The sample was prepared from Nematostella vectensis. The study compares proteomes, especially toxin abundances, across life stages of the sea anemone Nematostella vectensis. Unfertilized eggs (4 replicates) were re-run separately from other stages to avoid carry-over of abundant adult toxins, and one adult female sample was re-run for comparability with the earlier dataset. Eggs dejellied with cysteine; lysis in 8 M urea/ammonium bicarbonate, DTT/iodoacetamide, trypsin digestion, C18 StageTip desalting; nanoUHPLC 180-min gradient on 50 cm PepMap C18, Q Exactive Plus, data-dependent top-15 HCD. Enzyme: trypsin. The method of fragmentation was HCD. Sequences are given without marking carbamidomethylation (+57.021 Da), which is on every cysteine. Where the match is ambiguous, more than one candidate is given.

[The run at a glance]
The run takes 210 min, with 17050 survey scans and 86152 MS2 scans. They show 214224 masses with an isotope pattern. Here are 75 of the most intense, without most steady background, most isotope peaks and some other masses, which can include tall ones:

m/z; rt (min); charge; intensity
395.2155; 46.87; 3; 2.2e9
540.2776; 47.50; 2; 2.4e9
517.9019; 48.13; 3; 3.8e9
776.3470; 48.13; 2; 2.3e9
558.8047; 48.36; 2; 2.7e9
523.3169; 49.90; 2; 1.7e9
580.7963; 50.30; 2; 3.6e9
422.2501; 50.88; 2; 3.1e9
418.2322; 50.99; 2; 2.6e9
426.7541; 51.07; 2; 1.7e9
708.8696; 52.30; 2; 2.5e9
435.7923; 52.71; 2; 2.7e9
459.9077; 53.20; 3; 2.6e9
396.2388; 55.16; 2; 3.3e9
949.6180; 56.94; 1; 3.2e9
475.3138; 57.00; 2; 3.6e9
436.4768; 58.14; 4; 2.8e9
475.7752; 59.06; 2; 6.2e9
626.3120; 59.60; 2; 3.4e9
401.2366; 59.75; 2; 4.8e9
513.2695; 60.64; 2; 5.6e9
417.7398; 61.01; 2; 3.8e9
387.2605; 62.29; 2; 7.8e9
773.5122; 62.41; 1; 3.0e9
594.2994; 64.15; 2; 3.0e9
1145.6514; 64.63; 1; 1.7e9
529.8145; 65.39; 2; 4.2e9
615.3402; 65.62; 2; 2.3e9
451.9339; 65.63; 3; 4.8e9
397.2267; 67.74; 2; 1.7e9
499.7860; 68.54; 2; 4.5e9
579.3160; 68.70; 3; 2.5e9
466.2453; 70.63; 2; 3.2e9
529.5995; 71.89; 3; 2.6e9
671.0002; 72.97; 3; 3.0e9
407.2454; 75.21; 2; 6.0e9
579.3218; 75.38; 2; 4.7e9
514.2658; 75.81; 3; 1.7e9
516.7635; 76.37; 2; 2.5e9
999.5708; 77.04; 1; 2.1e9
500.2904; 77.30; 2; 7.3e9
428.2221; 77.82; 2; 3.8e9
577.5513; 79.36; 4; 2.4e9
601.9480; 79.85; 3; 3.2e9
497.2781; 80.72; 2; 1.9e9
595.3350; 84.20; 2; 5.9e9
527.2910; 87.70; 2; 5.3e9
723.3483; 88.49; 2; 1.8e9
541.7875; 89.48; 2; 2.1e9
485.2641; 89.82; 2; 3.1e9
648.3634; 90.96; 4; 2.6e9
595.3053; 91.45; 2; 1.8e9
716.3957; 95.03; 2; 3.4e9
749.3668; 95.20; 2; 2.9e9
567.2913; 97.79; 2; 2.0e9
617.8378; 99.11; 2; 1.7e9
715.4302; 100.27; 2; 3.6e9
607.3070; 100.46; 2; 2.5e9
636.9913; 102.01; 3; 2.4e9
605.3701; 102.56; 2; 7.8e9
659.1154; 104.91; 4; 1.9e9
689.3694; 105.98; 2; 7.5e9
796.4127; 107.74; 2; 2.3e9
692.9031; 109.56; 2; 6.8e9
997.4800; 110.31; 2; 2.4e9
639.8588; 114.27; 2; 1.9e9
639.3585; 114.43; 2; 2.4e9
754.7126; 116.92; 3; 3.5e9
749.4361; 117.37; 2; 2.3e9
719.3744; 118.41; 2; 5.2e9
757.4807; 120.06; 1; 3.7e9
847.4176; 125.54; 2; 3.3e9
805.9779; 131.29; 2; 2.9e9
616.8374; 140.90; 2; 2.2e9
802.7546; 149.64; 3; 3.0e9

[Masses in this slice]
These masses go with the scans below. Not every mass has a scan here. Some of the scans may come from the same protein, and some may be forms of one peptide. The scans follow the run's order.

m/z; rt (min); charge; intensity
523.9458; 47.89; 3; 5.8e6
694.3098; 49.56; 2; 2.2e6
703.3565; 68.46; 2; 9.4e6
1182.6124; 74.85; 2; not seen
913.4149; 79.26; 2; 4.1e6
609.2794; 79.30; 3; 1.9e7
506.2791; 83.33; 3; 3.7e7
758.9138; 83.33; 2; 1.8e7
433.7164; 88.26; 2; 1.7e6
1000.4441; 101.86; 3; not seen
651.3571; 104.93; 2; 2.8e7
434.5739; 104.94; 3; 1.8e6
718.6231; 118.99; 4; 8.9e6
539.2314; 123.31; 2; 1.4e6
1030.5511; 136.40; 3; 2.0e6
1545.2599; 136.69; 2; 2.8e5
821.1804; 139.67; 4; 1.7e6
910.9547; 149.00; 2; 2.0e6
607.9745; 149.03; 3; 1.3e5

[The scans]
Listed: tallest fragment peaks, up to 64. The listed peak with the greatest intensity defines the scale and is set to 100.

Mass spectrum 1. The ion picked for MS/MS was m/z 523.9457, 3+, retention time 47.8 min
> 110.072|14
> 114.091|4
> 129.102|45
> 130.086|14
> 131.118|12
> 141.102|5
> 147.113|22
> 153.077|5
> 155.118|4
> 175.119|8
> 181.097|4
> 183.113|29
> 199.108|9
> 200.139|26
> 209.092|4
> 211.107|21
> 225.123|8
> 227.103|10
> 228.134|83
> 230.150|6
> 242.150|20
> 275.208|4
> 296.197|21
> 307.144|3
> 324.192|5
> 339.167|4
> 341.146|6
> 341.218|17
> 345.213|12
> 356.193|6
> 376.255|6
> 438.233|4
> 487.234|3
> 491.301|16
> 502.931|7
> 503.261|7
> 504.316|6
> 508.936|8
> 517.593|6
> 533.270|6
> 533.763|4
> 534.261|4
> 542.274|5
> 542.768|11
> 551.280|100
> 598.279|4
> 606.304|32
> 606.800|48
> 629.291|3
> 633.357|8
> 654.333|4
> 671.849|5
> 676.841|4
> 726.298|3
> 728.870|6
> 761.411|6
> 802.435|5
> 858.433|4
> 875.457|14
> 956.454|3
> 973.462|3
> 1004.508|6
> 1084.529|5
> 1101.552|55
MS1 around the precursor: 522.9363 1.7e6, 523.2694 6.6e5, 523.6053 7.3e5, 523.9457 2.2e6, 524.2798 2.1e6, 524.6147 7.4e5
Leading candidate: LNIQPENQEQTKK
Reliability: 99%
Ions assigned:
m/z 147.113: y1 +K
m/z 275.208: y2 +K
m/z 376.255: y3 +T
m/z 504.316: y4 +Q
m/z 633.357: y5 +E
m/z 761.411: y6 +Q
m/z 875.457: y7 +N
m/z 438.233: y7^2
m/z 1004.508: y8 +E
m/z 1101.552: y9 +P
m/z 551.280: y9^2
m/z 671.849: y11^2 +IQ
m/z 728.870: y12^2 +N
m/z 228.134: b2 +LN
m/z 341.218: b3 +I
m/z 129.102: y1-18
m/z 130.086: y1-17
m/z 858.433: y7-17
m/z 1084.529: y9-17
m/z 542.274: y9-18^2
m/z 542.768: y9-17^2
m/z 606.304: y10-18^2
m/z 606.800: y10-17^2
m/z 211.107: b2-17
m/z 324.192: b3-17
m/z 200.139: a2
m/z 199.108: internal PE-28
m/z 209.092: internal PE-18
m/z 227.103: internal PE
m/z 230.150: internal TK
m/z 242.150: internal IQ
m/z 341.146: internal PEN
m/z 356.193: internal NIQ

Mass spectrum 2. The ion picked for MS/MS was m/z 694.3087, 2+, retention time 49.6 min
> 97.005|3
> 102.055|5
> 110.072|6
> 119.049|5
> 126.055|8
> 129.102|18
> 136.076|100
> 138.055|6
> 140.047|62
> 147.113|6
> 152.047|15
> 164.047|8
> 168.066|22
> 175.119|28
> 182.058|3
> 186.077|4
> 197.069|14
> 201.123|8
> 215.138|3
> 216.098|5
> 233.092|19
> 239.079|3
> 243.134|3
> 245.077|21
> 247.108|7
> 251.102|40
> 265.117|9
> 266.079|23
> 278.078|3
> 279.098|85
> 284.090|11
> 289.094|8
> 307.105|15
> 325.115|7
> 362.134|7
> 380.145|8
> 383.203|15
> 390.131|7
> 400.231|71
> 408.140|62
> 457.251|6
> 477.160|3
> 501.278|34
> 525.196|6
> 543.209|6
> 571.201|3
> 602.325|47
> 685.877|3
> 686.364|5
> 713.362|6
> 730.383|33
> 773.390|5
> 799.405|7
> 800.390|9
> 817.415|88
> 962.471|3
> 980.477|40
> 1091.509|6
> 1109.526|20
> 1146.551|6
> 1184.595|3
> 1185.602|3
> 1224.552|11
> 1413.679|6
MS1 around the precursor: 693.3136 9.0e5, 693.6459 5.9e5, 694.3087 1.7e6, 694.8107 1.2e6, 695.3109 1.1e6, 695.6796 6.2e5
Leading candidate: YDEYSQTTPQR
Reliability: 99%
Ions assigned:
m/z 175.119: y1 +R
m/z 400.231: y3 +PQ
m/z 501.278: y4 +T
m/z 602.325: y5 +T
m/z 730.383: y6 +Q
m/z 817.415: y7 +S
m/z 980.477: y8 +Y
m/z 1109.526: y9 +E
m/z 1224.552: y10 +D
m/z 279.098: b2 +YD
m/z 408.140: b3 +E
m/z 571.201: b4 +Y
m/z 383.203: y3-17
m/z 713.362: y6-17
m/z 799.405: y7-18
m/z 800.390: y7-17
m/z 962.471: y8-18
m/z 1091.509: y9-18
m/z 390.131: b3-18
m/z 251.102: a2
m/z 380.145: a3
m/z 543.209: a4
m/z 216.098: internal SQ
m/z 245.077: internal DE
m/z 102.055: immonium E
m/z 136.076: immonium Y

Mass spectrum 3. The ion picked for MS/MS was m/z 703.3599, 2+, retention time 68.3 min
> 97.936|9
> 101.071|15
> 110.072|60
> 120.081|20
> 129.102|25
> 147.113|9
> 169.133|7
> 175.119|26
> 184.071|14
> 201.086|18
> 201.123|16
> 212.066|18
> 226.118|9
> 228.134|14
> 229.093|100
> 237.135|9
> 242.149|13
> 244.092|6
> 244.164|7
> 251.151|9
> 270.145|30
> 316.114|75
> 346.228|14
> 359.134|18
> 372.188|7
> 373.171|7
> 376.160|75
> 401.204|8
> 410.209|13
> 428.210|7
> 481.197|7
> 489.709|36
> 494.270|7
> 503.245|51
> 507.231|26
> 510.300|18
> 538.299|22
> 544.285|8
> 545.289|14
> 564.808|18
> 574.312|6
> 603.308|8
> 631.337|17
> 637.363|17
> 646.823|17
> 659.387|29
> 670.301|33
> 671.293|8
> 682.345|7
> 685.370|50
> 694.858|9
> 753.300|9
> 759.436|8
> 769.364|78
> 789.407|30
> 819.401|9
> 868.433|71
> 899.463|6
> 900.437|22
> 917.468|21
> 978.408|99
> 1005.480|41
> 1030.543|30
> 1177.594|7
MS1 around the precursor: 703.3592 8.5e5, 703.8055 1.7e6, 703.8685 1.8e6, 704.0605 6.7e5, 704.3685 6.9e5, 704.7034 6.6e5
Leading candidate: NNFIQSAGAIQDK
Reliability: 99%
Ions assigned:
m/z 147.113: y1 +K
m/z 574.312: y5
m/z 631.337: y6 +G
m/z 789.407: y8 +SA
m/z 917.468: y9 +Q
m/z 1030.543: y10 +I
m/z 229.093: b2 +NN
m/z 376.160: b3 +F
m/z 129.102: y1-18
m/z 372.188: y3-18
m/z 373.171: y3-17
m/z 899.463: y9-18
m/z 900.437: y9-17
m/z 212.066: b2-17
m/z 359.134: b3-17
m/z 242.149: internal GAI
m/z 428.210: internal AIQD
m/z 101.071: immonium Q
m/z 120.081: immonium F

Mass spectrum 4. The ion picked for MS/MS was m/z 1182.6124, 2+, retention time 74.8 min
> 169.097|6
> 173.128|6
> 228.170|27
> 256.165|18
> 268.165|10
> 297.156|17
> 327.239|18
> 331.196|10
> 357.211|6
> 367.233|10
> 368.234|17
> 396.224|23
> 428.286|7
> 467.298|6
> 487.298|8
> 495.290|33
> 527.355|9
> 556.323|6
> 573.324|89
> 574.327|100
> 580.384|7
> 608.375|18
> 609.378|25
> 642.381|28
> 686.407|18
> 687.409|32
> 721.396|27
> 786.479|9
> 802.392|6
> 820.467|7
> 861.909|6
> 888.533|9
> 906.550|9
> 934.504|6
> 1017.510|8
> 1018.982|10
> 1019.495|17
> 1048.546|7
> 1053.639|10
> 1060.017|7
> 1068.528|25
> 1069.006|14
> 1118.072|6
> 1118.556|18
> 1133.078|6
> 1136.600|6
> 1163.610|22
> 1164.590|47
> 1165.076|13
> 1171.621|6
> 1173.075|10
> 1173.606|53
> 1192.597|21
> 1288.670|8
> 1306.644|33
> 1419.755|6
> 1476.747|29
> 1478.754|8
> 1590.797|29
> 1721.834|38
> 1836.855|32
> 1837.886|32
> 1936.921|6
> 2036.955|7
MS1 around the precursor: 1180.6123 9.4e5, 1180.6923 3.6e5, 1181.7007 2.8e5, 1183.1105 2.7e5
Leading candidate: VKVTVDMNGLNGSNNVFSRPSK with an M+1 precursor
Reliability: 99%
Ions assigned:
m/z 331.196: y3 +PSK
m/z 487.298: y4 +R
m/z 574.327: y5 +S
m/z 721.396: y6 +F
m/z 820.467: y7 +V
m/z 934.504: y8 +N
m/z 1048.546: y9 +N
m/z 1192.597: y11 +GS
m/z 1306.644: y12 +N
m/z 1476.747: y14 +GL
m/z 1590.797: y15 +N
m/z 1721.834: y16 +M
m/z 1836.855: y17 +D
m/z 2036.955: y19 +TV
m/z 1018.982: y19^2
m/z 1068.528: y20^2 +V
m/z 228.170: b2 +VK
m/z 327.239: b3 +V
m/z 428.286: b4 +T
m/z 527.355: b5 +V
m/z 642.381: b6 +D
m/z 1171.621: b11
m/z 556.323: y5-18
m/z 1118.556: y10-17
m/z 1060.017: y20-17^2
m/z 1173.606: parent-17^2

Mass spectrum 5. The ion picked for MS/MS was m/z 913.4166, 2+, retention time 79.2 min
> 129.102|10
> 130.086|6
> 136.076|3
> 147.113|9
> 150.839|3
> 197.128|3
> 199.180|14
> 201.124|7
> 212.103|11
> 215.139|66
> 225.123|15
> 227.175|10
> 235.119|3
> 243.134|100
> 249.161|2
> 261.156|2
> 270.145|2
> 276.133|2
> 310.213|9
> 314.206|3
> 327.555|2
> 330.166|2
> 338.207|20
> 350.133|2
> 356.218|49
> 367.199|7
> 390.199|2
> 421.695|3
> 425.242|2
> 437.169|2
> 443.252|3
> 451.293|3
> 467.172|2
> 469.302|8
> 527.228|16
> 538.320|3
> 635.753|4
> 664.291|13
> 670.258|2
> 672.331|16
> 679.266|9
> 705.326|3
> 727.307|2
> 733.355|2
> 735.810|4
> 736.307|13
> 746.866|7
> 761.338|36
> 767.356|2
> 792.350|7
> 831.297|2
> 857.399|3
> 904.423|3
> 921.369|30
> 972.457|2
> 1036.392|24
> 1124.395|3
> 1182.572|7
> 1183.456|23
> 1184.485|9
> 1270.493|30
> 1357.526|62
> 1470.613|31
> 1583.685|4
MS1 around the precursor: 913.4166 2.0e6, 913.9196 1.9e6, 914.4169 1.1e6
Leading candidate: EIILSSFDCPHCGYK
Reliability: 99%
Ions assigned:
m/z 147.113: y1 +K
m/z 367.199: y3 +GY
m/z 527.228: y4 +C
m/z 664.291: y5 +H
m/z 761.338: y6 +P
m/z 921.369: y7 +C
m/z 1036.392: y8 +D
m/z 1183.456: y9 +F
m/z 1270.493: y10 +S
m/z 635.753: y10^2
m/z 1357.526: y11 +S
m/z 679.266: y11^2
m/z 1470.613: y12 +L
m/z 735.810: y12^2
m/z 1583.685: y13 +I
m/z 792.350: y13^2
m/z 243.134: b2 +EI
m/z 356.218: b3 +I
m/z 469.302: b4 +L
m/z 129.102: y1-18
m/z 130.086: y1-17
m/z 670.258: y11-18^2
m/z 225.123: b2-18
m/z 338.207: b3-18
m/z 451.293: b4-18
m/z 538.320: b5-18
m/z 215.139: a2
m/z 199.180: internal II-28
m/z 201.124: internal LS
m/z 227.175: internal II
m/z 235.119: internal PH
m/z 314.206: internal ILS
m/z 350.133: internal SFD
m/z 437.169: internal SSFD
m/z 136.076: immonium Y

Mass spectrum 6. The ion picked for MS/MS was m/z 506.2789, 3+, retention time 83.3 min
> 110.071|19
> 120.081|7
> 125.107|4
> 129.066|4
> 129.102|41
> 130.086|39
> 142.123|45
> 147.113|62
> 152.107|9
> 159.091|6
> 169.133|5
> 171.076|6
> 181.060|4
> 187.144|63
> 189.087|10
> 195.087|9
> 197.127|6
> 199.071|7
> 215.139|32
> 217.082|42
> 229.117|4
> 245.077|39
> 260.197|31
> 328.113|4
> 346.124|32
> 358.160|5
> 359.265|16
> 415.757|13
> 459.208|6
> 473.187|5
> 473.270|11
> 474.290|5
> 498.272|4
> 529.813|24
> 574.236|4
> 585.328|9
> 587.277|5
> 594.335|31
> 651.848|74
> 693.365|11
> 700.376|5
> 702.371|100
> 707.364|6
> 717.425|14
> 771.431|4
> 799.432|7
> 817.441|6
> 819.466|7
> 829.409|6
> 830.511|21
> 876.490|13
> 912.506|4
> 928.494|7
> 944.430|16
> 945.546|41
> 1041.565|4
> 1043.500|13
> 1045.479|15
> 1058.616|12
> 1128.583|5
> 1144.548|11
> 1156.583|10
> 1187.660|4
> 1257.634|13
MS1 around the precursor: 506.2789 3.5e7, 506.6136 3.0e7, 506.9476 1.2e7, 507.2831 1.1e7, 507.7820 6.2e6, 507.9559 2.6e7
Leading candidate: ITDEIDLSRDVLK
Reliability: 99%
Ions assigned:
m/z 147.113: y1 +K
m/z 260.197: y2 +L
m/z 359.265: y3 +V
m/z 474.290: y4 +D
m/z 717.425: y6 +SR
m/z 830.511: y7 +L
m/z 415.757: y7^2
m/z 473.270: y8^2 +D
m/z 1058.616: y9 +I
m/z 529.813: y9^2
m/z 1187.660: y10 +E
m/z 594.335: y10^2
m/z 651.848: y11^2 +D
m/z 702.371: y12^2 +T
m/z 215.139: b2 +IT
m/z 459.208: b4 +DE
m/z 1257.634: b11
m/z 129.102: y1-18
m/z 130.086: y1-17
m/z 585.328: y10-18^2
m/z 693.365: y12-18^2
m/z 197.127: b2-18
m/z 187.144: a2
m/z 189.087: internal TD-28
m/z 199.071: internal TD-18
m/z 217.082: internal TD
m/z 229.117: internal ID
m/z 245.077: internal DE
m/z 328.113: internal TDE-18
m/z 346.124: internal TDE
m/z 358.160: internal DEI
m/z 473.187: internal DEID

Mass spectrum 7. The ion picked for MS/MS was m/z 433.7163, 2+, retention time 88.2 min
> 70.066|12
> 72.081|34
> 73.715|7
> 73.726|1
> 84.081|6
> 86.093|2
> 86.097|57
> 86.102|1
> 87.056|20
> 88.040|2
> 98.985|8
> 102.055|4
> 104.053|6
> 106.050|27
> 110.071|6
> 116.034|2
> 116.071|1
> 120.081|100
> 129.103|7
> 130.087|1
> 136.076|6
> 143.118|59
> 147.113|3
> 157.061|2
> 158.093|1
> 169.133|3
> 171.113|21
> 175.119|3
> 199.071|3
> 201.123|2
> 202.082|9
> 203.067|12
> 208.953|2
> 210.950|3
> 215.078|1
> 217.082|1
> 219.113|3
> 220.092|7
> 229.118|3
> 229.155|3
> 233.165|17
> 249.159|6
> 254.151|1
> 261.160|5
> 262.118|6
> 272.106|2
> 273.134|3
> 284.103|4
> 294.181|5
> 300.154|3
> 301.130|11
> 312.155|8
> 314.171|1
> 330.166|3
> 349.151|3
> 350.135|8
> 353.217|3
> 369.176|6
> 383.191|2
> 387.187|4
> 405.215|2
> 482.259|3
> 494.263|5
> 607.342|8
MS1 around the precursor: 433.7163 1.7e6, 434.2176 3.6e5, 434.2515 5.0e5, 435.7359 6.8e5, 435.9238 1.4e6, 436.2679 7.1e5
Leading candidate: AVESLFNS
Reliability: 98%
Ions assigned:
m/z 106.050: y1 +S
m/z 220.092: y2 +N
m/z 171.113: b2 +AV
m/z 300.154: b3 +E
m/z 387.187: b4 +S
m/z 88.040: y1-18
m/z 202.082: y2-18
m/z 203.067: y2-17
m/z 349.151: y3-18
m/z 350.135: y3-17
m/z 369.176: b4-18
m/z 482.259: b5-18
m/z 143.118: a2
m/z 199.071: internal ES-18
m/z 201.123: internal SL
m/z 217.082: internal ES
m/z 229.118: internal VE
m/z 233.165: internal LF-28
m/z 261.160: internal LF
m/z 262.118: internal FN
m/z 312.155: internal ESL-18
m/z 330.166: internal ESL
m/z 72.081: immonium V
m/z 86.097: immonium L/I
m/z 87.056: immonium N
m/z 102.055: immonium E
m/z 120.081: immonium F

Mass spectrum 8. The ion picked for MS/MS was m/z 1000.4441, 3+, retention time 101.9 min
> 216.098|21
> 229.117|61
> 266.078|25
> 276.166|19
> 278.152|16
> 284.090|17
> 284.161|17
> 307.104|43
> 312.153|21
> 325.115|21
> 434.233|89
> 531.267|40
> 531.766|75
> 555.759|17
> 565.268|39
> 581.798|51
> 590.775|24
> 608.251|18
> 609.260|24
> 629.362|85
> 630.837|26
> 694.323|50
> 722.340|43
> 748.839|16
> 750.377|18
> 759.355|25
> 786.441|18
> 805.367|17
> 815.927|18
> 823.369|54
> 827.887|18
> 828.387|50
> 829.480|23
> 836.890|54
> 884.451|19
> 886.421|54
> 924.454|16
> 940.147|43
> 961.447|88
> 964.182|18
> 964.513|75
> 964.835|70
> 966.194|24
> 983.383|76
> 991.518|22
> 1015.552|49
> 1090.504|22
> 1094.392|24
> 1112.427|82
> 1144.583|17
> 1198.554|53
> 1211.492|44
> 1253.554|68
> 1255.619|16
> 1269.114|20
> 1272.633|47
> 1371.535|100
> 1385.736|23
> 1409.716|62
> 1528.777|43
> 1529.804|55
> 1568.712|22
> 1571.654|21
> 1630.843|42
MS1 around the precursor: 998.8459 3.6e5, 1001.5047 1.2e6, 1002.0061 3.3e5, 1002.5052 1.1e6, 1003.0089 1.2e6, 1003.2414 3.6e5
Leading candidate: DLEADKGPEATAVESLCVECEEMGTTR with an M+2 precursor
Reliability: 90%
Ions assigned:
m/z 276.166: y2 +TR
m/z 434.233: y4 +GT
m/z 565.268: y5 +M
m/z 694.323: y6 +E
m/z 823.369: y7 +E
m/z 983.383: y8 +C
m/z 1112.427: y9 +E
m/z 1211.492: y10 +V
m/z 1371.535: y11 +C
m/z 1571.654: y13 +SL
m/z 229.117: b2 +DL
m/z 1198.554: b12
m/z 555.759: b11-17^2
m/z 590.775: b12-18^2
m/z 748.839: b15-17^2
m/z 805.367: b16-17^2

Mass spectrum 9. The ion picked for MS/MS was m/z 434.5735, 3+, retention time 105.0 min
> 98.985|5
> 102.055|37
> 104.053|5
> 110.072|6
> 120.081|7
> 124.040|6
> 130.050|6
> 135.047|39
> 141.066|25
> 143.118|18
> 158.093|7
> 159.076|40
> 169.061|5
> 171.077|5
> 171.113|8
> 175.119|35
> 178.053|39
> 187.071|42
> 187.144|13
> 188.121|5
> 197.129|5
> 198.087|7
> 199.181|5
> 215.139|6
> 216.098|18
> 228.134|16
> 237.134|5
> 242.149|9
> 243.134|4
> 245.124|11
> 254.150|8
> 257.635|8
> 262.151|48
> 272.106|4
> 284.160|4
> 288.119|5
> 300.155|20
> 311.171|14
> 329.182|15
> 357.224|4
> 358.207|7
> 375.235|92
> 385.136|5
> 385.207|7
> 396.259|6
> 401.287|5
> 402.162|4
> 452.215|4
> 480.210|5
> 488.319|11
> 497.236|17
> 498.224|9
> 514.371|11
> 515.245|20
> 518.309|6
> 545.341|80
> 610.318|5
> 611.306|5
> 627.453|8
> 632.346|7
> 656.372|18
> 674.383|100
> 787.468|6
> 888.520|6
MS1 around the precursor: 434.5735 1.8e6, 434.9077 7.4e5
Leading candidate: GELNTIEGILSR
Reliability: 99%
Ions assigned:
m/z 175.119: y1 +R
m/z 262.151: y2 +S
m/z 375.235: y3 +L
m/z 188.121: y3^2
m/z 488.319: y4 +I
m/z 545.341: y5 +G
m/z 674.383: y6 +E
m/z 787.468: y7 +I
m/z 888.520: y8 +T
m/z 187.071: b2 +GE
m/z 300.155: b3 +L
m/z 515.245: b5 +NT
m/z 158.093: y1-17
m/z 245.124: y2-17
m/z 357.224: y3-18
m/z 358.207: y3-17
m/z 656.372: y6-18
m/z 329.182: y6-17^2
m/z 169.061: b2-18
m/z 497.236: b5-18
m/z 498.224: b5-17
m/z 610.318: b6-18
m/z 611.306: b6-17
m/z 159.076: a2
m/z 143.118: internal GI-28
m/z 171.113: internal GI
m/z 187.144: internal TI-28
m/z 197.129: internal TI-18
m/z 198.087: internal NT-18
m/z 215.139: internal TI
m/z 216.098: internal NT
m/z 228.134: internal LN
m/z 243.134: internal EL
m/z 102.055: immonium E
Looks chimeric with: GALLLLLR, charge 2, m/z 434.80; its peaks: b3 242.149, y3 401.287, y4 514.371, y5 627.453

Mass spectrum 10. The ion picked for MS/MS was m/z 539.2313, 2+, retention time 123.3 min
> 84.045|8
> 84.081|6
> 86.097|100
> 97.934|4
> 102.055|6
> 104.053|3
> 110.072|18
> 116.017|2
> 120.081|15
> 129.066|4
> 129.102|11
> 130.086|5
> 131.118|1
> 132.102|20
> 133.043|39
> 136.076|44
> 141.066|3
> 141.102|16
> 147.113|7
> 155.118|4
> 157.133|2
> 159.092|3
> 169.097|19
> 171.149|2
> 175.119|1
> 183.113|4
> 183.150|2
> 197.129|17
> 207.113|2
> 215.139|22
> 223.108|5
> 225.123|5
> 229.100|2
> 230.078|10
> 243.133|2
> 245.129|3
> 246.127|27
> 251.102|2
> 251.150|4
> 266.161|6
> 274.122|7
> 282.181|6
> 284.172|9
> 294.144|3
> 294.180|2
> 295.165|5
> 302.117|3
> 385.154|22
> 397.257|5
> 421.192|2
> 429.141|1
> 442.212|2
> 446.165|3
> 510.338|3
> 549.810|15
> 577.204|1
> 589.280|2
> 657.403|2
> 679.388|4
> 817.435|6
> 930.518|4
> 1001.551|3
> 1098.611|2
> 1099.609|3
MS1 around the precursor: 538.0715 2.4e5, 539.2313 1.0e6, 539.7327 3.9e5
Leading candidate: no peptide assigned

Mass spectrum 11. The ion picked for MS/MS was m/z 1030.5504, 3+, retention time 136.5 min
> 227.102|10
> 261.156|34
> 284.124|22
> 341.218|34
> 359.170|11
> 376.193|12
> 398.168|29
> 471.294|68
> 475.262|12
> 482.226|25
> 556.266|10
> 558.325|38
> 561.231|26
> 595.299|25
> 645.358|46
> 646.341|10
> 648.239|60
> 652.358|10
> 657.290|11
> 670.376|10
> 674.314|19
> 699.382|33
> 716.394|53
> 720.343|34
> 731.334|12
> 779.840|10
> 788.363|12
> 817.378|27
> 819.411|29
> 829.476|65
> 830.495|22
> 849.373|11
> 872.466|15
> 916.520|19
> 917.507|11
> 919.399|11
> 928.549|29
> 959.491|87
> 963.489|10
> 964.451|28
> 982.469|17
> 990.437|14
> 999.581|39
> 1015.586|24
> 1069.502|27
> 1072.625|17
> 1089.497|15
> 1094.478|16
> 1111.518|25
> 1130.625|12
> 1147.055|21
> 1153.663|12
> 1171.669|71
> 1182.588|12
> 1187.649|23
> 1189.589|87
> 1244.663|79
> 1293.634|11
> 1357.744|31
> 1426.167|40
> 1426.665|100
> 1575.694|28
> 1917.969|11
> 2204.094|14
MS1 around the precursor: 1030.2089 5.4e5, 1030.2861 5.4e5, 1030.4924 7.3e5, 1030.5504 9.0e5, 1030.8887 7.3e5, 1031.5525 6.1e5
Leading candidate: none found

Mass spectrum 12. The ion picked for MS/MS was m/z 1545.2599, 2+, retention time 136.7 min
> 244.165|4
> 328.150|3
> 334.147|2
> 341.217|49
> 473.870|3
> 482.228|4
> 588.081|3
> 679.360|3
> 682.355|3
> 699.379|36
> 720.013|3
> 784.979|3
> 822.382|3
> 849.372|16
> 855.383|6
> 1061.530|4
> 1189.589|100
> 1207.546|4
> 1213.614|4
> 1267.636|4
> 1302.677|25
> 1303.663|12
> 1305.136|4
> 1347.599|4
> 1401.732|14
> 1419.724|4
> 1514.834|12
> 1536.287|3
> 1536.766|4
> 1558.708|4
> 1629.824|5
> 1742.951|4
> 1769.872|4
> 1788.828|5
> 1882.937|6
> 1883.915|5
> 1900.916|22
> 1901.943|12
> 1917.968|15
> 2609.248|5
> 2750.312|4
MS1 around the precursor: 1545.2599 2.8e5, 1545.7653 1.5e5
Leading candidate: GPPETPFEGGTYNLDIVIPETYPFNPPK
Reliability: 90%
Ions assigned:
m/z 244.165: y2 +PK
m/z 341.217: y3 +P
m/z 699.379: y6 +PFN
m/z 1189.589: y10
m/z 1302.677: y11 +I
m/z 1401.732: y12 +V
m/z 1514.834: y13 +I
m/z 1629.824: y14 +D
m/z 1742.951: y15 +L
m/z 1419.724: y25^2
m/z 482.228: b5
m/z 855.383: b8 +PFE
m/z 1347.599: b13
m/z 1900.916: b18
m/z 682.355: y6-17
m/z 1769.872: b17-18
m/z 1882.937: b18-18
m/z 1883.915: b18-17
m/z 1536.766: parent-17^2
m/z 328.150: internal PET

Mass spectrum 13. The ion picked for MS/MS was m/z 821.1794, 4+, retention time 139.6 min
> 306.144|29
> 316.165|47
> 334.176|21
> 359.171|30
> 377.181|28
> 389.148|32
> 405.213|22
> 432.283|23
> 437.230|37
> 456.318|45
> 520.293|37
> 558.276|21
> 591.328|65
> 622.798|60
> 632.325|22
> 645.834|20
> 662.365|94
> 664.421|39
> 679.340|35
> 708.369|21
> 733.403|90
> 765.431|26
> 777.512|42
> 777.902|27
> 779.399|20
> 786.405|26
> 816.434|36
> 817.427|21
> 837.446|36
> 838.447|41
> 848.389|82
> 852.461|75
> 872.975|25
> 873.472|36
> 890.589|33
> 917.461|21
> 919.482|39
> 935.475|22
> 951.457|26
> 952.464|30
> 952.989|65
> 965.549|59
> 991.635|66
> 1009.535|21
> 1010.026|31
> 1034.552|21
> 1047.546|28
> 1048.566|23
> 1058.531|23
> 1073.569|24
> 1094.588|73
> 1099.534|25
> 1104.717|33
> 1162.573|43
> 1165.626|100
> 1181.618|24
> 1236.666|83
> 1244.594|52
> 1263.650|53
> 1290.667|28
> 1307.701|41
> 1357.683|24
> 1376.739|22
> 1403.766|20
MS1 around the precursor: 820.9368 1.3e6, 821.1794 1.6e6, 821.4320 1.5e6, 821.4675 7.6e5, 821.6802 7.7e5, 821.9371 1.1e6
Leading candidate: IWHPNISSVTGAICLDILKDQWAAAMTLR with an M+1 precursor
Reliability: 99%
Ions assigned:
m/z 520.293: y4
m/z 591.328: y5 +A
m/z 662.365: y6 +A
m/z 733.403: y7 +A
m/z 919.482: y8 +W
m/z 1047.546: y9 +Q
m/z 1162.573: y10 +D
m/z 1290.667: y11 +K
m/z 645.834: y11^2
m/z 1403.766: y12 +L
m/z 816.434: y14^2 +DI
m/z 872.975: y15^2 +L
m/z 952.989: y16^2 +C
m/z 1009.535: y17^2 +I
m/z 1073.569: y19^2 +GA
m/z 437.230: b3 +IWH
m/z 935.475: b8
m/z 1034.552: b9 +V
m/z 1263.650: b12 +TGA
m/z 632.325: b12^2
m/z 1376.739: b13 +I
m/z 1181.618: b21^2
m/z 917.461: b8-18
m/z 389.148: internal CLD
m/z 873.472: y15^2 iso1

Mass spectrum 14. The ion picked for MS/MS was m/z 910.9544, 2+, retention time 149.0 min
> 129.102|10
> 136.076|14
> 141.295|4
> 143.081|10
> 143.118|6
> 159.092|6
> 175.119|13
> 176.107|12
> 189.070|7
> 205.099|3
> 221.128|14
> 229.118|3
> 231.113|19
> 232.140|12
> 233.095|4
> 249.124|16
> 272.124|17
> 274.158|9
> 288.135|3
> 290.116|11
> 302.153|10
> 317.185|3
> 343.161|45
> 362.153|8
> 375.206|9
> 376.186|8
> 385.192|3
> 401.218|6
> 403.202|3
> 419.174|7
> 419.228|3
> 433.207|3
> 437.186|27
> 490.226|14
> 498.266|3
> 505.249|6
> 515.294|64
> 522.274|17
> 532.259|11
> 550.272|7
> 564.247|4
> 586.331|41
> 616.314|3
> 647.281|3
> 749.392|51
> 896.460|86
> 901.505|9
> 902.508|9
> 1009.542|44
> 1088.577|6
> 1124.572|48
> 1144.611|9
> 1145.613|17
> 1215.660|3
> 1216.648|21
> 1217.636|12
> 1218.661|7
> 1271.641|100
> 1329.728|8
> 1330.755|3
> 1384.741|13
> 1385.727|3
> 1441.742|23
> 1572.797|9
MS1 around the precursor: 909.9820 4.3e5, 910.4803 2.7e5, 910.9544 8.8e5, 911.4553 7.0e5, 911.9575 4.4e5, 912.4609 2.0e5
Leading candidate: FTMGIFDIFYAPSVGR
Reliability: 99%
Ions assigned:
m/z 175.119: y1 +R
m/z 232.140: y2 +G
m/z 515.294: y5 +PSV
m/z 586.331: y6 +A
m/z 749.392: y7 +Y
m/z 896.460: y8 +F
m/z 1009.542: y9 +I
m/z 1124.572: y10 +D
m/z 1271.641: y11 +F
m/z 1384.741: y12 +I
m/z 1441.742: y13 +G
m/z 1572.797: y14 +M
m/z 249.124: b2 +FT
m/z 437.186: b4 +MG
m/z 550.272: b5 +I
m/z 401.218: y4-17
m/z 498.266: y5-17
m/z 231.113: b2-18
m/z 362.153: b3-18
m/z 419.174: b4-18
m/z 532.259: b5-18
m/z 221.128: a2
m/z 522.274: a5
m/z 189.070: internal MG
m/z 205.099: internal TM-28
m/z 229.118: internal DI
m/z 233.095: internal TM
m/z 290.116: internal TMG
m/z 302.153: internal MGI
m/z 376.186: internal IFD
m/z 403.202: internal TMGI
m/z 433.207: internal GIFD
m/z 136.076: immonium Y

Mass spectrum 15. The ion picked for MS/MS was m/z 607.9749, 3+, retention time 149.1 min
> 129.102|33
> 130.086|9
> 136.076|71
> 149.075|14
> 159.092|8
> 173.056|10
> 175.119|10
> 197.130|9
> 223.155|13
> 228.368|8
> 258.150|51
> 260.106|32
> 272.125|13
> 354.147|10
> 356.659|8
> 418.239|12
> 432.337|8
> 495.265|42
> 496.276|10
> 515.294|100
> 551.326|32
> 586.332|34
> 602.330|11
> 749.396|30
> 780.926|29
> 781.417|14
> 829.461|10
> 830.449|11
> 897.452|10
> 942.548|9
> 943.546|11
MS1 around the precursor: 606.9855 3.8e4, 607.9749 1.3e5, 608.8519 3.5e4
Leading candidate: FTMGIFDIFYAPSVGR with an M+1 precursor
Reliability: 90%
Ions assigned:
m/z 175.119: y1 +R
m/z 418.239: y4 +SVG
m/z 515.294: y5 +P
m/z 258.150: y5^2
m/z 586.332: y6 +A
m/z 749.396: y7 +Y
m/z 496.276: y9-18^2
m/z 136.076: immonium Y

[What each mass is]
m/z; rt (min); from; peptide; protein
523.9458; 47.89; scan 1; LNIQPENQEQTKK; Zinc finger ZPR1-type domain-containing protein (A7S6J5)
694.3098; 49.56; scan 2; YDEYSQTTPQR; Dolichyl-diphosphooligosaccharide--protein glycosyltransferase subunit DAD1 (A7SMZ2)
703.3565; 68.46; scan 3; NNFIQSAGAIQDK; Zinc finger ZPR1-type domain-containing protein (A7S6J5)
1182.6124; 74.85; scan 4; VKVTVDMNGLNGSNNVFSRPSK with an M+1 precursor; Uncharacterized protein (A7RJS9)
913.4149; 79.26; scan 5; EIILSSFDCPHCGYK; Zinc finger ZPR1-type domain-containing protein (A7S6J5)
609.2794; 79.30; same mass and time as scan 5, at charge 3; EIILSSFDCPHCGYK; Zinc finger ZPR1-type domain-containing protein (A7S6J5)
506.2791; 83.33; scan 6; ITDEIDLSRDVLK; Zinc finger ZPR1-type domain-containing protein (A7S6J5)
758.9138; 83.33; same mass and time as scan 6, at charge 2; ITDEIDLSRDVLK; Zinc finger ZPR1-type domain-containing protein (A7S6J5)
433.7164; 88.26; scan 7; AVESLFNS; E2 ubiquitin-conjugating enzyme (A7S9Q6)
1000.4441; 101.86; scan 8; DLEADKGPEATAVESLCVECEEMGTTR with an M+2 precursor; Zinc finger ZPR1-type domain-containing protein (A7S6J5)
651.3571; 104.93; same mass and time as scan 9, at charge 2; GELNTIEGILSR; Zinc finger ZPR1-type domain-containing protein (A7S6J5)
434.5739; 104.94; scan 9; GELNTIEGILSR; Zinc finger ZPR1-type domain-containing protein (A7S6J5)
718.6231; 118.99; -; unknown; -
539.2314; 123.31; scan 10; unknown; -
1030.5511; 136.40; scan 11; unknown; -
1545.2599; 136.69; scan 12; GPPETPFEGGTYNLDIVIPETYPFNPPK; E2 ubiquitin-conjugating enzyme (A7S9Q6)
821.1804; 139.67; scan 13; IWHPNISSVTGAICLDILKDQWAAAMTLR with an M+1 precursor; E2 ubiquitin-conjugating enzyme (A7S9Q6)
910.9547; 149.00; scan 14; FTMGIFDIFYAPSVGR; Uncharacterized protein (A7RJS9)
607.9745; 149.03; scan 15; FTMGIFDIFYAPSVGR with an M+1 precursor; Uncharacterized protein (A7RJS9)

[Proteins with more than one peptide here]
- Scans 1, 3, 5, 6, 8 and 9: 6 peptides of Zinc finger ZPR1-type domain-containing protein (NEMVEDRAFT_v1g186301, A7S6J5). These scans cover residues 12-38, 49-76, 118-129, 209-221 and 298-310 of its 442 residues.
- Scans 4, 14 and 15: 2 peptides of Uncharacterized protein (NEMVEDRAFT_v1g238795, A7RJS9). These scans cover residues 573-588 and 722-743 of its 755 residues.
- Scans 7, 12 and 13: 3 peptides of E2 ubiquitin-conjugating enzyme (NEMVEDRAFT_v1g235155, A7S9Q6). These scans cover residues 45-72, 79-107 and 194-201 of its 201 residues.